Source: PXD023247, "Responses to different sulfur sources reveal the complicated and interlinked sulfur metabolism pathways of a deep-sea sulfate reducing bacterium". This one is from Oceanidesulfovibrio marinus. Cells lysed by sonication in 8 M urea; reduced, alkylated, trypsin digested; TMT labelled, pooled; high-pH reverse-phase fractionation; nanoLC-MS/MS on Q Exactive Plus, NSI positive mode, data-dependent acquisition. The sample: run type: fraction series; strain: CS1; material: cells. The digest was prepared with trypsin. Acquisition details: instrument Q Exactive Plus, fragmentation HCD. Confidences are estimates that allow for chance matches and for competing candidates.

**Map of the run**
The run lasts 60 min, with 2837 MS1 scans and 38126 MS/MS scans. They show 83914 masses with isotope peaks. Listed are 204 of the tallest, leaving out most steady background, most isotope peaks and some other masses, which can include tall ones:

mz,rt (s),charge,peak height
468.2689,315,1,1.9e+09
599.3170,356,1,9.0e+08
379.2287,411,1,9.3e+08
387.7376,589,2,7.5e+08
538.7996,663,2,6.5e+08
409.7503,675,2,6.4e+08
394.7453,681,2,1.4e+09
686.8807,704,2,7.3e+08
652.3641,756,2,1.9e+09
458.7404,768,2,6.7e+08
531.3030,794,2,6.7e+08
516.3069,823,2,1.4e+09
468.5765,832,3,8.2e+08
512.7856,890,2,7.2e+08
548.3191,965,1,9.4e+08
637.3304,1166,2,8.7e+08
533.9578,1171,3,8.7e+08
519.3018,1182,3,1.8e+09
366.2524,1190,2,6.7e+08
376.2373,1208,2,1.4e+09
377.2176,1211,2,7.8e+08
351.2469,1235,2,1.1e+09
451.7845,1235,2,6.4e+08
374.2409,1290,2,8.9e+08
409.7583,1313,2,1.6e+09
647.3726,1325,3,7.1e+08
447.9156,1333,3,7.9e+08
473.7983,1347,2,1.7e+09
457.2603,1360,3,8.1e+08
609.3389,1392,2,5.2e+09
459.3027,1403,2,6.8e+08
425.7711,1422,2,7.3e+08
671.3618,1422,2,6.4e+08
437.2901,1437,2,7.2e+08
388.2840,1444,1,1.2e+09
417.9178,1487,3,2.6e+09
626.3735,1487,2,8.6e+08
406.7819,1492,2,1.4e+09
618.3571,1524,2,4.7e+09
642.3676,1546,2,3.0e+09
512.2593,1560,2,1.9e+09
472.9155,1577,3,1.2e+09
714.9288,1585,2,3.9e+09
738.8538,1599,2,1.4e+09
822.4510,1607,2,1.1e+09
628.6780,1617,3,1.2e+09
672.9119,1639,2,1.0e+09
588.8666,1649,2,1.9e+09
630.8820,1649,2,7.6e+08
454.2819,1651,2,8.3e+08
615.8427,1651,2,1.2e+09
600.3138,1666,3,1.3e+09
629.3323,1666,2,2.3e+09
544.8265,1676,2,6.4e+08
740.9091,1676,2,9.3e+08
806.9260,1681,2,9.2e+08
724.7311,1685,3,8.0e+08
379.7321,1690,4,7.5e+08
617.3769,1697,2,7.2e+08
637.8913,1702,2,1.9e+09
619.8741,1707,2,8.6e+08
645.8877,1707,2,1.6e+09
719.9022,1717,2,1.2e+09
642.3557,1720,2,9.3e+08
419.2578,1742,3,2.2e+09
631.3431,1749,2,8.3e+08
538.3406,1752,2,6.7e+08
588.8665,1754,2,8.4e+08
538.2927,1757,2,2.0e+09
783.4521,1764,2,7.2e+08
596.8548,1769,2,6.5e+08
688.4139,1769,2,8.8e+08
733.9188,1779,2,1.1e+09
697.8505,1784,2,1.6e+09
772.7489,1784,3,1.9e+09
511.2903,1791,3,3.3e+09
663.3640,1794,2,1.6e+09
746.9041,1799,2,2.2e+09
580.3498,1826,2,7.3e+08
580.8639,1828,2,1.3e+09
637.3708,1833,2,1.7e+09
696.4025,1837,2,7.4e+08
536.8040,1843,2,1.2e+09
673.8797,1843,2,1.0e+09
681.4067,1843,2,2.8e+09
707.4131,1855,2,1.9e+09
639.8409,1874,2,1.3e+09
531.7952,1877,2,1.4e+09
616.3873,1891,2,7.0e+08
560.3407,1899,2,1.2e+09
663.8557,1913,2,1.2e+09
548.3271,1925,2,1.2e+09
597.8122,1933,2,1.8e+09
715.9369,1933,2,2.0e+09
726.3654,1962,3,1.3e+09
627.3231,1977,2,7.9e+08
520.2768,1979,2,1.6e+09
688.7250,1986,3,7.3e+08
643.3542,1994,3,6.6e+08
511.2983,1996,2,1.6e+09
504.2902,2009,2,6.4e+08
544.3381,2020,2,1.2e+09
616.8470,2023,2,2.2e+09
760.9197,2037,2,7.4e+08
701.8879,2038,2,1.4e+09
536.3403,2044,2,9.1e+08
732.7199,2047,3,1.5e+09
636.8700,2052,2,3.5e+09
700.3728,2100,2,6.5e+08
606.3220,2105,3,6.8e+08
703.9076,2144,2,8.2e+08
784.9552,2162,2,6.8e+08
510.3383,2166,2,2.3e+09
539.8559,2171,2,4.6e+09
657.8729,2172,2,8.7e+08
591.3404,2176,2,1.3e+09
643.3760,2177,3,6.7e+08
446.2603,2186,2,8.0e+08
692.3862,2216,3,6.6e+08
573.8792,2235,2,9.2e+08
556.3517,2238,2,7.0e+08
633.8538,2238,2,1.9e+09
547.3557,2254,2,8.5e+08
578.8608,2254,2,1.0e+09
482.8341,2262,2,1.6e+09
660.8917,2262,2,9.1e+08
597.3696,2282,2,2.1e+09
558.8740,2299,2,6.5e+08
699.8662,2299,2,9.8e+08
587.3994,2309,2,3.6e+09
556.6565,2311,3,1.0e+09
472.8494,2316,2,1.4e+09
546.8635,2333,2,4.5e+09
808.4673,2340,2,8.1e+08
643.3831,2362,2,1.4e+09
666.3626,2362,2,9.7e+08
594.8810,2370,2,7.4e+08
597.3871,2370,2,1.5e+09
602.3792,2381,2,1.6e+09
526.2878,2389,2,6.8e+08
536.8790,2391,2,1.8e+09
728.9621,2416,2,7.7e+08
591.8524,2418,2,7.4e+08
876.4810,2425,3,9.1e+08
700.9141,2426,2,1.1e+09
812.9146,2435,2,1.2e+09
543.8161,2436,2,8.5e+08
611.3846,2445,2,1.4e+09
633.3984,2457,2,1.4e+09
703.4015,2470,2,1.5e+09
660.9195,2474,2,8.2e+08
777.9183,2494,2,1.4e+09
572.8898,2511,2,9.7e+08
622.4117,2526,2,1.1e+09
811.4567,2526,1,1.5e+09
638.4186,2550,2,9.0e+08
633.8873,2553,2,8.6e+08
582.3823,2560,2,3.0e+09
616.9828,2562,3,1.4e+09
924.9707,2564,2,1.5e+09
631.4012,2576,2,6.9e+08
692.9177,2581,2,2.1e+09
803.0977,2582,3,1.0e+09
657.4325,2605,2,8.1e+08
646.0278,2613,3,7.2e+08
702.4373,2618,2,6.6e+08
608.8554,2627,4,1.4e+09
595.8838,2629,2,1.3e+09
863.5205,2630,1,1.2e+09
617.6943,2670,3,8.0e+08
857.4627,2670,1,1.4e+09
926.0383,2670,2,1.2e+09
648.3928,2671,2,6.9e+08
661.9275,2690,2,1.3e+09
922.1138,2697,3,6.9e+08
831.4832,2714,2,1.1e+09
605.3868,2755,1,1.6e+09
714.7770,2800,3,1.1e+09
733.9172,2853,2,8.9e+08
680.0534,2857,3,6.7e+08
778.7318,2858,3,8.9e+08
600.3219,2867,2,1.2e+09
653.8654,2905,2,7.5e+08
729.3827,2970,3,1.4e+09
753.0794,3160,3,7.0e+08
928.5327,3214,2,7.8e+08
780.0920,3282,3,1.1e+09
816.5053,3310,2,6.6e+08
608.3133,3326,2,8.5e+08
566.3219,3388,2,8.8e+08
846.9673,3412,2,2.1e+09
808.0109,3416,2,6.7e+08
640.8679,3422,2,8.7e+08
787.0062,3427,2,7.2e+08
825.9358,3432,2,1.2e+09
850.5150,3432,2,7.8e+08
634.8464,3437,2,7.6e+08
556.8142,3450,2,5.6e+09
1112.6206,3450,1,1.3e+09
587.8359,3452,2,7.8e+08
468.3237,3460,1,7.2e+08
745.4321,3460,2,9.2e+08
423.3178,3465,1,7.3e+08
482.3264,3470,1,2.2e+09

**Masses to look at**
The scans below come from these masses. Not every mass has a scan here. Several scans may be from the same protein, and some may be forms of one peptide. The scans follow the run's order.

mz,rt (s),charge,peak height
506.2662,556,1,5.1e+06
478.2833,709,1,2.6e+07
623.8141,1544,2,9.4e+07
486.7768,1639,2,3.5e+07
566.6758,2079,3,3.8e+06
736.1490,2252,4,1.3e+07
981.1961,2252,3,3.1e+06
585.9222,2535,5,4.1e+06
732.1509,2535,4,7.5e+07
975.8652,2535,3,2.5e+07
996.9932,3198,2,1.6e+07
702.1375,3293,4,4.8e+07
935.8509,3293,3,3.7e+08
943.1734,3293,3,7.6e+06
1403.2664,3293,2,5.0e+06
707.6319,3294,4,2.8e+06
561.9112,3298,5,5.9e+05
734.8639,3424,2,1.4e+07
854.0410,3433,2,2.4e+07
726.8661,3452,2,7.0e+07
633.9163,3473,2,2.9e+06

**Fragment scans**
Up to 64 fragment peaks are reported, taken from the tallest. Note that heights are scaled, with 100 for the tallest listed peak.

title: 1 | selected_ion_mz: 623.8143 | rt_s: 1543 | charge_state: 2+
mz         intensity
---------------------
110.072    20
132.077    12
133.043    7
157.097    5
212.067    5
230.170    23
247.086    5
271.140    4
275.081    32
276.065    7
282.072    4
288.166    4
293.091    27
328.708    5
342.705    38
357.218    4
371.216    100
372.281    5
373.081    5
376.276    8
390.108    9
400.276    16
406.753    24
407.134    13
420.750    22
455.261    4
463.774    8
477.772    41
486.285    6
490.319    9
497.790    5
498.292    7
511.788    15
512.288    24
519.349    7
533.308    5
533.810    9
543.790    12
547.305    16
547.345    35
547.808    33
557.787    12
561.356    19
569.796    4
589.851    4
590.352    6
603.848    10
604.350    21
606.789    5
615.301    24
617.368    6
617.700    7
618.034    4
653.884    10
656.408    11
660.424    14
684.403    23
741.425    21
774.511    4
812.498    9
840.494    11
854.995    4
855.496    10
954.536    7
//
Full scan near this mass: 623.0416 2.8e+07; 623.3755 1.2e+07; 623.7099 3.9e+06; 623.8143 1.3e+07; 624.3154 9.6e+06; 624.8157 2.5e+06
Assignment: (tmt)-GLFHGVNC(cam)N [high]
Fragment assignments: 110.072 imm H, 133.043 imm C(cam), 157.097 int(GV), 230.170 whole tag, 271.140 int(GVN), 275.081 y2-H2O, 276.065 y2-NH3, 293.091 y2, 342.705 b4^2, 371.216 b5^2, 372.281 a2, 390.108 y3-NH3, 400.276 b2, 407.134 y3, 420.750 b6^2, 477.772 b7^2, 519.349 a3, 547.345 b3, 557.787 b8^2, 615.301 precursor-NH3^2, 656.408 a4, 684.403 b4, 741.425 b5, 812.498 a6, 840.494 b6, 954.536 b7

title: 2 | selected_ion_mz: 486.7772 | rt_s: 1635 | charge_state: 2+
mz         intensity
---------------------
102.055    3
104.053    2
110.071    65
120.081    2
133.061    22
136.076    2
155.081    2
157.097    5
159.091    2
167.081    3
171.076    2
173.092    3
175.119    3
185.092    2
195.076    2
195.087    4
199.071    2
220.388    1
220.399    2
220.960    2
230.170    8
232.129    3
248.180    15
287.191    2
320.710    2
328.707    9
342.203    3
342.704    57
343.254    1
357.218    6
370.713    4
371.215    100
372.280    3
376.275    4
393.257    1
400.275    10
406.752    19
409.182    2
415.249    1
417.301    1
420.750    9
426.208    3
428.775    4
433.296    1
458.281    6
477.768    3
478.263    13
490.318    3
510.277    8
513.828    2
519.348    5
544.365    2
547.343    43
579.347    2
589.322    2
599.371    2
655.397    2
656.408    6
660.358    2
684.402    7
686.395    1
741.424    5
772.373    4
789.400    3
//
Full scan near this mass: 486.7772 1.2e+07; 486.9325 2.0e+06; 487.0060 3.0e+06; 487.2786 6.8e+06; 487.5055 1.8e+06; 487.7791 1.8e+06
Compared with scan 1, this peptide measures about 274.07 Da lighter. Shared peaks include scan 1's b2, b3, b4, b4^2, b5, b5^2 and b6^2. Moved by the same mass: scan 1's y3 to 133.061 (y1 here).
Assignment: (tmt)-GLFHGVN [fairly high]
Fragment assignments: 110.071 imm H, 120.081 imm F, 133.061 y1, 157.097 int(GV), 195.087 int(HG), 230.170 whole tag, 232.129 y2, 287.191 b1, 342.704 b4^2, 371.215 b5^2, 372.280 a2, 400.275 b2, 409.182 y4-NH3, 420.750 b6^2, 426.208 y4, 477.768 precursor-H2O^2, 478.263 precursor-NH3^2, 519.348 a3, 547.343 b3, 656.408 a4, 684.402 b4, 741.424 b5

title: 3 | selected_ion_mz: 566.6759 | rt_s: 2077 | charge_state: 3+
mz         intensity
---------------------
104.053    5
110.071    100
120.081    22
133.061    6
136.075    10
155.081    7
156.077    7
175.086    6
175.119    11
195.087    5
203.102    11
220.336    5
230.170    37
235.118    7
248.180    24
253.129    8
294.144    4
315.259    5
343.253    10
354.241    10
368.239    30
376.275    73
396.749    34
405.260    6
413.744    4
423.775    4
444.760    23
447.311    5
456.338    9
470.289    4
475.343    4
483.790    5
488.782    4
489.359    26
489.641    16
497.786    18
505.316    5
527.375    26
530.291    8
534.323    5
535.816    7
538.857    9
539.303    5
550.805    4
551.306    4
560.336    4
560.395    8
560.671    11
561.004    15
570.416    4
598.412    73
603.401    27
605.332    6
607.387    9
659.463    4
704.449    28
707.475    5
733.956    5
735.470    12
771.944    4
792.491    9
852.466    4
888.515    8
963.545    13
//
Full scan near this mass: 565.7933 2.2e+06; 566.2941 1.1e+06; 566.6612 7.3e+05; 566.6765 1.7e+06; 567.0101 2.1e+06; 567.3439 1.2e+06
Assignment: (tmt)-ILAAHGW(ox)TNIK(tmt) [fairly high]
Fragment assignments: 110.071 imm H, 195.087 int(HG), 230.170 whole tag, 315.259 a1, 343.253 b1, 368.239 b5^2, 376.275 y1, 396.749 b6^2, 444.760 y5-H2O^2, 456.338 b2, 488.782 b7-H2O^2, 489.359 y2, 497.786 b7^2, 527.375 b3, 539.303 b8-H2O^2, 550.805 y7^2, 551.306 y7^2 isotope, 560.671 precursor-H2O^3, 561.004 precursor-NH3^3, 570.416 a4, 598.412 b4, 603.401 y3, 605.332 b9^2, 704.449 y4, 707.475 a5, 735.470 b5, 792.491 b6, 888.515 y5-H2O, 963.545 y6

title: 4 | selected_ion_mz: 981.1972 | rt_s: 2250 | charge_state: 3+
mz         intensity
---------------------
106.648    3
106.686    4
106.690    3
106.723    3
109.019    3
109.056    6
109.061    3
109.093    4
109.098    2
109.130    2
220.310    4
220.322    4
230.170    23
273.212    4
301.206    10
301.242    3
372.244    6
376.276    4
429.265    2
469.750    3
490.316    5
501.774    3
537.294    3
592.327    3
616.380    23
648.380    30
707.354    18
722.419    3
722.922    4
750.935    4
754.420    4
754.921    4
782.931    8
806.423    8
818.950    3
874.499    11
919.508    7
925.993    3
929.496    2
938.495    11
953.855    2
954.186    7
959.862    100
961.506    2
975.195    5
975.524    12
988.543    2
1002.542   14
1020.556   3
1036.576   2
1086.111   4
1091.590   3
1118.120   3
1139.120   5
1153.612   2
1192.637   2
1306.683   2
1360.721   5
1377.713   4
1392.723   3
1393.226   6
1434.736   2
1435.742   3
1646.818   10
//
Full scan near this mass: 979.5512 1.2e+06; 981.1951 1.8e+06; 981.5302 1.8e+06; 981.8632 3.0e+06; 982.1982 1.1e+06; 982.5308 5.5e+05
Assignment: (tmt)-AAGYDVLTATNAGPDK(tmt)PGFM(ox)GGK(tmt) [high]
Fragment assignments: 230.170 whole tag, 273.212 a1, 301.206 b1, 372.244 b2, 376.276 y1, 429.265 b3, 469.750 y7^2, 490.316 y3, 592.327 b4, 616.380 y8-CH4SO^2, 648.380 y8^2, 707.354 b5, 722.419 y10-CH4SO^2, 722.922 y10-CH4SO^2 isotope, 750.935 y11-CH4SO^2, 754.420 y10^2, 754.921 y10^2 isotope, 782.931 y11^2, 806.423 b6, 874.499 y7-CH4SO, 919.508 b7, 925.993 y14^2, 938.495 y7, 959.862 precursor-CH4SO^3, 961.506 y15^2, 975.195 precursor-H2O^3, 975.524 precursor-NH3^3, 1002.542 b16^2, 1020.556 b8, 1086.111 y18-CH4SO^2, 1091.590 b9, 1118.120 y18^2, 1192.637 b10, 1306.683 b11, 1377.713 b12, 1434.736 b13, 1435.742 b13 isotope, 1646.818 b15

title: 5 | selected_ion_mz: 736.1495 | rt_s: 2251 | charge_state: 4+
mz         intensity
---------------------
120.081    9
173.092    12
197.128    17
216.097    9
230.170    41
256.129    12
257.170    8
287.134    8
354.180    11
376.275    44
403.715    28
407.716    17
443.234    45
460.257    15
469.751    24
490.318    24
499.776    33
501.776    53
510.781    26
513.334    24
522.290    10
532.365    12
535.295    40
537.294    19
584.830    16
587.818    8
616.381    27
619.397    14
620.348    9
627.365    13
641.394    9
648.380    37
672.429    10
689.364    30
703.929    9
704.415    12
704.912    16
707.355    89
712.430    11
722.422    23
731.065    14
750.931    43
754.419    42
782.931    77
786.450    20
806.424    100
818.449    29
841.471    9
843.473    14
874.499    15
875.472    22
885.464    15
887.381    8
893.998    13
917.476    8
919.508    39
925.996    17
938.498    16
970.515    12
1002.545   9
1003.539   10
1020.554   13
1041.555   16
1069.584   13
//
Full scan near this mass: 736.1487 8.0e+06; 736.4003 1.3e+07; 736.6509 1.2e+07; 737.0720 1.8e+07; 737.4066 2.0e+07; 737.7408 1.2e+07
Same neutral mass as scan 4, at another charge and at about the same time. The peaks in common include that scan's y1, y3, y7, y7^2, y8^2, y10^2, y11^2 and y14^2.
Assignment: (tmt)-AAGYDVLTATNAGPDK(tmt)PGFM(ox)GGK(tmt) [high]
Fragment assignments: 120.081 imm F, 173.092 int(TA), 216.097 int(TN), 230.170 whole tag, 287.134 int(ATN), 376.275 y1, 469.751 y7^2, 490.318 y3, 522.290 y11^3, 616.381 y8-CH4SO^2, 627.365 int(GPDK(tmt)), 648.380 y8^2, 707.355 b5, 722.422 y10-CH4SO^2, 750.931 y11-CH4SO^2, 754.419 y10^2, 782.931 y11^2, 786.450 y12-CH4SO^2, 806.424 b6, 818.449 y12^2, 843.473 y13-CH4SO^2, 874.499 y7-CH4SO, 875.472 y13^2, 893.998 y14-CH4SO^2, 917.476 y14-NH3^2, 919.508 b7, 925.996 y14^2, 938.498 y7, 1002.545 b16^2, 1020.554 b8
Another precursor seems to contribute: (tmt)-ANQAAEALAVAEEAQHK(tmt), 3+, precursor 737.07. Ions: 513.334 y2, 641.394 y3, 712.430 y4, 841.471 y5, 885.464 b7, 970.515 y6, 1041.555 y7, 1069.584 b9

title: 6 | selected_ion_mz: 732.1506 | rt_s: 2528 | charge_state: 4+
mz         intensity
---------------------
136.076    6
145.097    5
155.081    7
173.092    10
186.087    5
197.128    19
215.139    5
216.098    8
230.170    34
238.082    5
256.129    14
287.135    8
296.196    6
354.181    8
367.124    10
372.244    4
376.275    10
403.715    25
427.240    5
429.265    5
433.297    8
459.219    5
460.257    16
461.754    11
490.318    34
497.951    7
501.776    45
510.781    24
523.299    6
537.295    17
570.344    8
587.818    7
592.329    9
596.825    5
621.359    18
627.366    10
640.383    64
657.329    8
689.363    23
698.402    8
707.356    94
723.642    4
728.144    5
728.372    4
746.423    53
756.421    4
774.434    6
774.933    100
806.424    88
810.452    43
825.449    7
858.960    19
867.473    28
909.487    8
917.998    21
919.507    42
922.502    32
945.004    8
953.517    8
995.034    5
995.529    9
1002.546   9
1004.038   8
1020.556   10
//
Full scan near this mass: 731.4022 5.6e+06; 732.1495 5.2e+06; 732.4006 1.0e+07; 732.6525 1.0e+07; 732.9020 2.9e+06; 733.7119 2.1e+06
Relative to scan 5, this peptide measures about 16.00 Da lighter. Recurring here: scan 5's b5, b6, b7, b8, b16^2, y1 and y3. Moved by the same mass, divided by the ion's charge: that scan's y7 to 922.502, y7^2 to 461.754, y8^2 to 640.383, y10^2 to 746.423, y11^2 to 774.933.
Assignment: (tmt)-AAGYDVLTATNAGPDK(tmt)PGFMGGK(tmt) [high]
Fragment assignments: 136.076 imm Y, 145.097 int(TA-CO), 155.081 int(GP), 173.092 int(TA), 186.087 int(NA), 197.128 int(LT-H2O), 215.139 int(LT), 216.098 int(TN), 230.170 whole tag, 287.135 int(ATN), 372.244 b2, 376.275 y1, 429.265 b3, 433.297 y2, 461.754 y7^2, 490.318 y3, 497.951 y10^3, 570.344 int(PDK(tmt)), 592.329 b4, 621.359 y4, 627.366 int(GPDK(tmt)), 640.383 y8^2, 707.356 b5, 746.423 y10^2, 774.933 y11^2, 806.424 b6, 810.452 y12^2, 825.449 y6, 858.960 y13-NH3^2, 867.473 y13^2, 909.487 y14-NH3^2, 917.998 y14^2, 919.507 b7, 922.502 y7, 945.004 y15-NH3^2, 953.517 y15^2, 995.034 y16-H2O^2, 995.529 y16-NH3^2, 1002.546 b16^2, 1004.038 y16^2, 1020.556 b8

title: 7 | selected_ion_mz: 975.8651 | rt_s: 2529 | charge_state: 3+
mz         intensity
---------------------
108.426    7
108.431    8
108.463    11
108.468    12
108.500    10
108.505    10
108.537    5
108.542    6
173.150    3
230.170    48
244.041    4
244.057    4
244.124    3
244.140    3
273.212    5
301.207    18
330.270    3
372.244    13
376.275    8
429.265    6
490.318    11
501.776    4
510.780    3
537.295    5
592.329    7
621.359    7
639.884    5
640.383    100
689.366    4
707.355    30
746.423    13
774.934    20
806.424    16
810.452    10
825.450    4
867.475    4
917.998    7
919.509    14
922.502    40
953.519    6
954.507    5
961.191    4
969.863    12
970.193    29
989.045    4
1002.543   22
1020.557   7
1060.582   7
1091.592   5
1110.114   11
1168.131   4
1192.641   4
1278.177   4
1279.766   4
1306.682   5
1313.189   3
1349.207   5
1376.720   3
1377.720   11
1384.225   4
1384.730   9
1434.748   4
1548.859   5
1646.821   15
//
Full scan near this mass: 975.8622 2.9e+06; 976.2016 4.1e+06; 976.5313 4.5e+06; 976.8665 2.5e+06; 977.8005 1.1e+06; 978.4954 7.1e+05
The same neutral mass as scan 6, at another charge and at about the same time. Recurring here: that scan's y7, y8^2, y10^2, y11^2, y12^2, y13^2, y14^2 and y15^2.
Assignment: (tmt)-AAGYDVLTATNAGPDK(tmt)PGFMGGK(tmt) [high]
Fragment assignments: 230.170 whole tag, 273.212 a1, 301.207 b1, 372.244 b2, 376.275 y1, 429.265 b3, 490.318 y3, 592.329 b4, 621.359 y4, 640.383 y8^2, 707.355 b5, 746.423 y10^2, 774.934 y11^2, 806.424 b6, 810.452 y12^2, 825.450 y6, 867.475 y13^2, 917.998 y14^2, 919.509 b7, 922.502 y7, 953.519 y15^2, 969.863 precursor-H2O^3, 970.193 precursor-NH3^3, 1002.543 b16^2, 1020.557 b8, 1060.582 y17^2, 1091.592 b9, 1110.114 y18^2, 1192.641 b10, 1279.766 y8, 1306.682 b11, 1313.189 y22^2, 1377.720 b12, 1434.748 b13, 1548.859 y11, 1646.821 b15

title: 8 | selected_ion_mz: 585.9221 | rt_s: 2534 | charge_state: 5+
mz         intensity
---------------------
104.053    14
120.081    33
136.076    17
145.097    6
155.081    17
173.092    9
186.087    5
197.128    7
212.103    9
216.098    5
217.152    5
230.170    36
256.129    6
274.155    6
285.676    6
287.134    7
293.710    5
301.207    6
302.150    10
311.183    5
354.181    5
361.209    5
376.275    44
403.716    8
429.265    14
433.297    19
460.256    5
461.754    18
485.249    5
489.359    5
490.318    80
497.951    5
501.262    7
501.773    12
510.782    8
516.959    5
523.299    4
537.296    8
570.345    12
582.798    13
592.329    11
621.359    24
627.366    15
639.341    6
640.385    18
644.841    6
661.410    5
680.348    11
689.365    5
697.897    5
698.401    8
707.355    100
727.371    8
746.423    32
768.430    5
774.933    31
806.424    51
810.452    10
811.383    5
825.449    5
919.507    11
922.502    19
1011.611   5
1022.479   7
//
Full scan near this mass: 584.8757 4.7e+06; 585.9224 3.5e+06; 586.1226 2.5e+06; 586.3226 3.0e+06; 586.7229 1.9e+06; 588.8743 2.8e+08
Same neutral mass as scan 7, at another charge and at about the same time. Recurring here: that scan's y3, y4, y6, y7, y8^2, y10^2, y11^2 and y12^2.
Assignment: (tmt)-AAGYDVLTATNAGPDK(tmt)PGFMGGK(tmt) [high]
Fragment assignments: 104.053 imm M, 120.081 imm F, 136.076 imm Y, 145.097 int(TA-CO), 155.081 int(GP), 173.092 int(TA), 186.087 int(NA), 216.098 int(TN), 217.152 y2^2, 230.170 whole tag, 287.134 int(ATN), 301.207 b1, 302.150 int(PGF), 311.183 y4^2, 376.275 y1, 429.265 b3, 433.297 y2, 461.754 y7^2, 490.318 y3, 497.951 y10^3, 516.959 y11^3, 570.345 int(PDK(tmt)), 592.329 b4, 621.359 y4, 627.366 int(GPDK(tmt)), 640.385 y8^2, 697.897 y9^2, 698.401 y9^2 isotope, 707.355 b5, 746.423 y10^2, 768.430 y5, 774.933 y11^2, 806.424 b6, 810.452 y12^2, 825.449 y6, 919.507 b7, 922.502 y7

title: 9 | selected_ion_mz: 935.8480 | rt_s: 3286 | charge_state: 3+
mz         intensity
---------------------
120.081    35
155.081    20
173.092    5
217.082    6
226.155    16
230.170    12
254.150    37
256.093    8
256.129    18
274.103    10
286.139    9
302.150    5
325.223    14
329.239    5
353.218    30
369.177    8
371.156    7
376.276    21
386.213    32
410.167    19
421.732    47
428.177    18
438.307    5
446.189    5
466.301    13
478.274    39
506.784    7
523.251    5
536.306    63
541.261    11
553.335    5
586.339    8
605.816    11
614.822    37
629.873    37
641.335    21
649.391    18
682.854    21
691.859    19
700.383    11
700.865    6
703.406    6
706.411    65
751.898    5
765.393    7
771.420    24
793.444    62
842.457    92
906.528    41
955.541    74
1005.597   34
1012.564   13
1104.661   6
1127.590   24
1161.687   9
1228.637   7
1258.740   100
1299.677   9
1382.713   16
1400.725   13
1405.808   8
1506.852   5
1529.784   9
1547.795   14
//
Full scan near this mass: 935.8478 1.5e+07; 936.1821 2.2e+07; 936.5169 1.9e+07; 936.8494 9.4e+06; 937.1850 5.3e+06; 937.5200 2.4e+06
Assignment: (tmt)-VAGENAAIGDTATFPGVVLSGIC(cam)K(tmt) [high]
Fragment assignments: 120.081 imm F, 155.081 int(PG), 173.092 int(TA), 217.082 int(DT), 230.170 whole tag, 254.150 int(PGV), 256.093 int(GDT-H2O), 274.103 int(GDT), 286.139 int(IGD), 302.150 int(FPG), 329.239 b1, 353.218 int(PGVV), 376.276 y1, 466.301 int(PGVVL), 536.306 y2, 553.335 int(PGVVLS), 586.339 b4, 629.873 y10^2, 649.391 y3, 700.383 b5, 703.406 y11^2, 706.411 y4, 771.420 b6, 793.444 y5, 842.457 b7, 906.528 y6, 955.541 b8, 1005.597 y7, 1012.564 b9, 1104.661 y8, 1127.590 b10, 1161.687 y9, 1228.637 b11, 1258.740 y10, 1299.677 b12, 1382.713 b13-H2O, 1400.725 b13, 1405.808 y11, 1506.852 y12, 1529.784 b14-H2O, 1547.795 b14

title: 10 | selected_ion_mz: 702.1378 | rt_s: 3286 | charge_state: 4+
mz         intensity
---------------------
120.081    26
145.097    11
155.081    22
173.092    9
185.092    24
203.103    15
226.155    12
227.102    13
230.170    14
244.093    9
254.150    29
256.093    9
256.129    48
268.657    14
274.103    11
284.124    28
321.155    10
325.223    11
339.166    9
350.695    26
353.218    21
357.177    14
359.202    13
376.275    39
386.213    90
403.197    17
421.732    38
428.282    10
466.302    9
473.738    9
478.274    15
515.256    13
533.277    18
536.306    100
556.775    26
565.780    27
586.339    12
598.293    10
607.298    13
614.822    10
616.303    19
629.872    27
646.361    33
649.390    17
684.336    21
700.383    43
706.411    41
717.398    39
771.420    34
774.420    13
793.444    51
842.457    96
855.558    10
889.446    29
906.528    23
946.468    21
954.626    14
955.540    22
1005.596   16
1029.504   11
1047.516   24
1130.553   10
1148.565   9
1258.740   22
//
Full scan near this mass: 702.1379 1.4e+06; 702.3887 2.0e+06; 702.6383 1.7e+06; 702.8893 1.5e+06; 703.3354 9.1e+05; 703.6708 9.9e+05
Same neutral mass as scan 9, in a different charge state and at about the same time. The peaks in common include that scan's y2, y3, y4, y5, y6, y7, y10 and y10^2.
Assignment: (tmt)-VAGENAAIGDTATFPGVVLSGIC(cam)K(tmt) [high]
Fragment assignments: 120.081 imm F, 230.170 whole tag, 254.150 int(PGV), 256.093 int(GDT-H2O), 268.657 y2^2, 274.103 int(GDT), 353.218 int(PGVV), 357.177 int(AIGD), 376.275 y1, 403.197 int(TFPG), 466.302 int(PGVVL), 536.306 y2, 586.339 b4, 629.872 y10^2, 649.390 y3, 700.383 b5, 706.411 y4, 771.420 b6, 793.444 y5, 842.457 b7, 906.528 y6, 955.540 b8, 1005.596 y7, 1258.740 y10

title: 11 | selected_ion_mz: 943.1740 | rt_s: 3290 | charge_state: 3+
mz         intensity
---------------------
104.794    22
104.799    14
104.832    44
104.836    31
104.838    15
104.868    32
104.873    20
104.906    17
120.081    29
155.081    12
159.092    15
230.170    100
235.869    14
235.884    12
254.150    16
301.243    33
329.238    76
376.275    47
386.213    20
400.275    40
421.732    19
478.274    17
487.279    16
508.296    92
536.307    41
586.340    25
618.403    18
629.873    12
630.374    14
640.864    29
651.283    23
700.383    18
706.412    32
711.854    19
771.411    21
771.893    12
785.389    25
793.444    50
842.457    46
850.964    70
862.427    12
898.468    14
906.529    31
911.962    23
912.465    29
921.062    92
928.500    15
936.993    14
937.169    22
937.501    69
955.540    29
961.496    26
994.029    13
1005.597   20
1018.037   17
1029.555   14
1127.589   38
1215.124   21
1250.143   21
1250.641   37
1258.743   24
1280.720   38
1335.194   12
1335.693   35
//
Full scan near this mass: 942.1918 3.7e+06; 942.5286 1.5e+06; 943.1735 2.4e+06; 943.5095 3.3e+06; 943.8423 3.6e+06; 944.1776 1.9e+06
Assignment: not identified

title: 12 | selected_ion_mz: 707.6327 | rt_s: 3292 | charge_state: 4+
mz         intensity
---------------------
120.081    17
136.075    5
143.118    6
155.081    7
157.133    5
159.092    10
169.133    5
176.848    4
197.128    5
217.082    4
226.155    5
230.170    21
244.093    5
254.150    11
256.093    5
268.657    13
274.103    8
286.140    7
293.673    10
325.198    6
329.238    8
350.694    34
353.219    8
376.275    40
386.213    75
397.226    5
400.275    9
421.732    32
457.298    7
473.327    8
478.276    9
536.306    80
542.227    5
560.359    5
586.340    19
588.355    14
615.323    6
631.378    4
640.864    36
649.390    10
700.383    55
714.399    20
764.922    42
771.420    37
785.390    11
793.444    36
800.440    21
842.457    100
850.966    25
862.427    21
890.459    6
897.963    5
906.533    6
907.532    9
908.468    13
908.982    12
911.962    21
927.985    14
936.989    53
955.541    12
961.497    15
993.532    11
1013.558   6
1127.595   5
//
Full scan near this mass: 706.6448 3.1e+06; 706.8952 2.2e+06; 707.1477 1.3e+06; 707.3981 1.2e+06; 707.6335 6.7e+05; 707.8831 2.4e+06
Assignment: no reliable match

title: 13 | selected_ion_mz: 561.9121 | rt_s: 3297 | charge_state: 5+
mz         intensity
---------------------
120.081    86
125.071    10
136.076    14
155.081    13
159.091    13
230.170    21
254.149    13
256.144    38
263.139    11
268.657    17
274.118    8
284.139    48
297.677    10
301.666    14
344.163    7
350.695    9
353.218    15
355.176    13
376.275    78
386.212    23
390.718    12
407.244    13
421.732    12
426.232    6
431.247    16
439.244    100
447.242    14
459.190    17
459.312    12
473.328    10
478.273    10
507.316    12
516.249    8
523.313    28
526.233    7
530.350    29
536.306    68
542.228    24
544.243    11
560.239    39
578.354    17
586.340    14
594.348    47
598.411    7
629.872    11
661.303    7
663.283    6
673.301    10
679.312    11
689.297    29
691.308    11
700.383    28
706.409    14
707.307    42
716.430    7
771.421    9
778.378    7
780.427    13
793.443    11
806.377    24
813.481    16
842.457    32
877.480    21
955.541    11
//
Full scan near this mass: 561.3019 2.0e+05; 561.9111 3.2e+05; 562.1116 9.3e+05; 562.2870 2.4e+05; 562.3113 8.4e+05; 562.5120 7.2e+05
Same neutral mass as scan 9, at another charge and at about the same time. Recurring here: scan 9's b6, b7, b8, y1, y2, y4, y5 and y10^2.
Assignment: (tmt)-VAGENAAIGDTATFPGVVLSGIC(cam)K(tmt) [fairly high]
Fragment assignments: 120.081 imm F, 230.170 whole tag, 254.149 int(PGV), 268.657 y2^2, 353.218 int(PGVV), 376.275 y1, 536.306 y2, 586.340 b4, 629.872 y10^2, 700.383 b5, 706.409 y4, 771.421 b6, 793.443 y5, 842.457 b7, 955.541 b8

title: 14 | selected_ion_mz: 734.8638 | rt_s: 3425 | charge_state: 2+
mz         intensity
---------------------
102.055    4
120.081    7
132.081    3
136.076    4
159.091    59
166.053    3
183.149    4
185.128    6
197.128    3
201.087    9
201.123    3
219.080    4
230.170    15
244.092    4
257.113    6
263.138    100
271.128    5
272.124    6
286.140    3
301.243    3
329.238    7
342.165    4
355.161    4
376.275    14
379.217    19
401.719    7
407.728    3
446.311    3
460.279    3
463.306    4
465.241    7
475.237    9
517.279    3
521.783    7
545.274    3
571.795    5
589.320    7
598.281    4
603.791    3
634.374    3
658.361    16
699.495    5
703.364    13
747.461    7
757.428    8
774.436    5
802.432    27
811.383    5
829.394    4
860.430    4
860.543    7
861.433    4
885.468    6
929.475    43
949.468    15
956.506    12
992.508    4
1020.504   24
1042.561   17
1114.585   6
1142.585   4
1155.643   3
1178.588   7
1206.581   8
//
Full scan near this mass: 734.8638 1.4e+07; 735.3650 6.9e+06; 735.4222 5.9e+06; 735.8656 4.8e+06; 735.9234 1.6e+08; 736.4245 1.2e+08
Assignment: (tmt)-VMEGGVM(ox)AWPF [high]
Fragment assignments: 102.055 imm E, 120.081 imm F, 159.091 imm W, 219.080 int(M(ox)A), 230.170 whole tag, 244.092 int(EGG), 263.138 y2, 301.243 a1, 329.238 b1, 460.279 b2, 589.320 b3, 703.364 b5, 774.436 a6, 802.432 b6, 885.468 b7-CH4SO, 949.468 b7, 956.506 b8-CH4SO, 992.508 a8, 1020.504 b8, 1142.585 b9-CH4SO, 1178.588 a9, 1206.581 b9

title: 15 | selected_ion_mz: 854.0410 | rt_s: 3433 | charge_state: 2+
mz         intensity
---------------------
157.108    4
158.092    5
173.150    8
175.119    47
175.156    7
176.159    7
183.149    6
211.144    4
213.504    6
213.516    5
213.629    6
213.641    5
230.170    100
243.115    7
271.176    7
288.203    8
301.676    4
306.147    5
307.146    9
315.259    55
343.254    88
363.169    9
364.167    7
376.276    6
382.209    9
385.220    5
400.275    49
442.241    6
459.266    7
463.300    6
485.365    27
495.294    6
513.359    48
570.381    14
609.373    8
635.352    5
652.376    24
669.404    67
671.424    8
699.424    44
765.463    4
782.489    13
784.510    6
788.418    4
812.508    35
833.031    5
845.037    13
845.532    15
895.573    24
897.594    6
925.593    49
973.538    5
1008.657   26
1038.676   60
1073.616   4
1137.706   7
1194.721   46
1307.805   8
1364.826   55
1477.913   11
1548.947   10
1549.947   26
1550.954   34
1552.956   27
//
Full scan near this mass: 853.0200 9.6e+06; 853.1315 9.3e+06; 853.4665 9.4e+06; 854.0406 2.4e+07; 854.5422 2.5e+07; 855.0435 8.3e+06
Assignment: (tmt)-IGIGEILIPLGNLR [high]
Fragment assignments: 157.108 y1-H2O, 158.092 y1-NH3, 175.119 y1, 183.149 int(IP-CO), 211.144 int(IP), 230.170 whole tag, 271.176 y2-NH3, 288.203 y2, 315.259 a1, 343.254 b1, 382.209 int(PLGN), 385.220 y3-NH3, 400.275 b2, 442.241 y4-NH3, 459.266 y4, 485.365 a3, 495.294 int(PLGNL), 513.359 b3, 570.381 b4, 652.376 y6-NH3, 669.404 y6, 671.424 a5, 699.424 b5, 765.463 y7-NH3, 782.489 y7, 784.510 a6, 812.508 b6, 845.037 precursor-H2O^2, 845.532 precursor-NH3^2, 895.573 y8, 897.594 a7, 925.593 b7, 1008.657 y9, 1038.676 b8, 1137.706 y10, 1194.721 y11, 1307.805 y12, 1364.826 y13

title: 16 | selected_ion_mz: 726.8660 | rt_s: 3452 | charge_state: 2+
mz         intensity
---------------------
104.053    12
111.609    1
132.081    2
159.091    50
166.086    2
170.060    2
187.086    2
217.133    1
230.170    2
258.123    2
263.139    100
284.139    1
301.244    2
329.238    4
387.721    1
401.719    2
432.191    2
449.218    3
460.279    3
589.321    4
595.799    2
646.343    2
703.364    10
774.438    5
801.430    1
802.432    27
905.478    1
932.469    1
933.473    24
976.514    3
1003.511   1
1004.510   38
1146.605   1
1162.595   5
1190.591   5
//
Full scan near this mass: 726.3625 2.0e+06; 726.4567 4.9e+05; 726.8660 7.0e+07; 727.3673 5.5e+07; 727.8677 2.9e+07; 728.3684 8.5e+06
Compared with scan 14, this peptide measures about 16.00 Da lighter. Shared peaks include scan 14's b1, b2, b3, b5, b6 and y2. Shifted by that mass: that scan's b7 to 933.473, b8 to 1004.510, b9 to 1190.591.
Assignment: (tmt)-VMEGGVMAWPF [high]
Fragment assignments: 104.053 imm M, 159.091 imm W, 166.086 y1, 230.170 whole tag, 258.123 int(AW), 263.139 y2, 284.139 int(WP), 301.244 a1, 329.238 b1, 449.218 y3, 460.279 b2, 589.321 b3, 646.343 b4, 703.364 b5, 774.438 a6, 802.432 b6, 905.478 a7, 933.473 b7, 976.514 a8, 1004.510 b8, 1162.595 a9, 1190.591 b9

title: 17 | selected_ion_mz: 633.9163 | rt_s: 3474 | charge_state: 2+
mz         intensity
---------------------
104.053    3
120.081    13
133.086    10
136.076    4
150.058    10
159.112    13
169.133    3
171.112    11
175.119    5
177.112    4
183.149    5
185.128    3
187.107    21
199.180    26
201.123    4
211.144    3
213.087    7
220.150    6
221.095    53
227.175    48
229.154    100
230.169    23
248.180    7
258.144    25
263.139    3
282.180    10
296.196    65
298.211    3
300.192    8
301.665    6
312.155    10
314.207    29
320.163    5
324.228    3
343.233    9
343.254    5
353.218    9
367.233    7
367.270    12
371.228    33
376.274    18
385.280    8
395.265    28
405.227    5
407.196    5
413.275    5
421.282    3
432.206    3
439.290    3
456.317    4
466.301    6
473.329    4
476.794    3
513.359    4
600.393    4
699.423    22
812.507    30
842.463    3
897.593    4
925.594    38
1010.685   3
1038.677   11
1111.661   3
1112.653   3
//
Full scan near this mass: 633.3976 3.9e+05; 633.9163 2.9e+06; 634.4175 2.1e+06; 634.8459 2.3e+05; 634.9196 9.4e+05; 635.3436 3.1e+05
Compared with scan 15, the neutral mass is about 440.25 Da lighter. Recurring here: scan 15's b1, b3, b5, b6, b7 and b8. Shifted by that mass: scan 15's y6 to 229.154 (y2 here).
Assignment: (tmt)-IGIGEILIPL [high]
Fragment assignments: 211.144 y2-H2O, 229.154 y2, 230.169 whole tag, 324.228 y3-H2O, 343.254 b1, 513.359 b3, 699.423 b5, 812.507 b6, 897.593 a7, 925.594 b7, 1010.685 a8, 1038.677 b8

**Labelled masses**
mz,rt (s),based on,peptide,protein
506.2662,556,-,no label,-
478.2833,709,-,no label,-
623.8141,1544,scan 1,(tmt)-GLFHGVNC(cam)N,Pyridine nucleotide-disulfide oxidoreductase (A0ABX6NCM5)
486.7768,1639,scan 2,(tmt)-GLFHGVN,Pyridine nucleotide-disulfide oxidoreductase (A0ABX6NCM5)
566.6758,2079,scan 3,(tmt)-ILAAHGW(ox)TNIK(tmt),Pyridine nucleotide-disulfide oxidoreductase (A0ABX6NCM5)
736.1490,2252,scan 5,(tmt)-AAGYDVLTATNAGPDK(tmt)PGFM(ox)GGK(tmt),Pyridine nucleotide-disulfide oxidoreductase (A0ABX6NCM5)
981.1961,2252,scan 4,(tmt)-AAGYDVLTATNAGPDK(tmt)PGFM(ox)GGK(tmt),Pyridine nucleotide-disulfide oxidoreductase (A0ABX6NCM5)
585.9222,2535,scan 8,(tmt)-AAGYDVLTATNAGPDK(tmt)PGFMGGK(tmt),Pyridine nucleotide-disulfide oxidoreductase (A0ABX6NCM5)
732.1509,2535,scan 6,(tmt)-AAGYDVLTATNAGPDK(tmt)PGFMGGK(tmt),Pyridine nucleotide-disulfide oxidoreductase (A0ABX6NCM5)
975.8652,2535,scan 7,(tmt)-AAGYDVLTATNAGPDK(tmt)PGFMGGK(tmt),Pyridine nucleotide-disulfide oxidoreductase (A0ABX6NCM5)
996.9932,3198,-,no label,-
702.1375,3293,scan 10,(tmt)-VAGENAAIGDTATFPGVVLSGIC(cam)K(tmt),Pyridine nucleotide-disulfide oxidoreductase (A0ABX6NCM5)
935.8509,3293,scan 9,(tmt)-VAGENAAIGDTATFPGVVLSGIC(cam)K(tmt),Pyridine nucleotide-disulfide oxidoreductase (A0ABX6NCM5)
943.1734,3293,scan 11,no label,-
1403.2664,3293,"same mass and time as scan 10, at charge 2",(tmt)-VAGENAAIGDTATFPGVVLSGIC(cam)K(tmt),Pyridine nucleotide-disulfide oxidoreductase (A0ABX6NCM5)
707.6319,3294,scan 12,no label,-
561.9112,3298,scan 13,(tmt)-VAGENAAIGDTATFPGVVLSGIC(cam)K(tmt),Pyridine nucleotide-disulfide oxidoreductase (A0ABX6NCM5)
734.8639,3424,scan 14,(tmt)-VMEGGVM(ox)AWPF,Pyridine nucleotide-disulfide oxidoreductase (A0ABX6NCM5)
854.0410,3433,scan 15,(tmt)-IGIGEILIPLGNLR,Pyridine nucleotide-disulfide oxidoreductase (A0ABX6NCM5)
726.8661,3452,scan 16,(tmt)-VMEGGVMAWPF,Pyridine nucleotide-disulfide oxidoreductase (A0ABX6NCM5)
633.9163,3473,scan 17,(tmt)-IGIGEILIPL,Pyridine nucleotide-disulfide oxidoreductase (A0ABX6NCM5)

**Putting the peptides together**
- Scans 1, 2, 3, 4, 5, 6, 7, 8, 9, 10, 13, 14, 15, 16 and 17: 8 peptides of Pyridine nucleotide-disulfide oxidoreductase (E8L03_03750, A0ABX6NCM5). These scans cover residues 320-343, 361-383, 460-468, 496-509 and 539-560 of its 564 residues.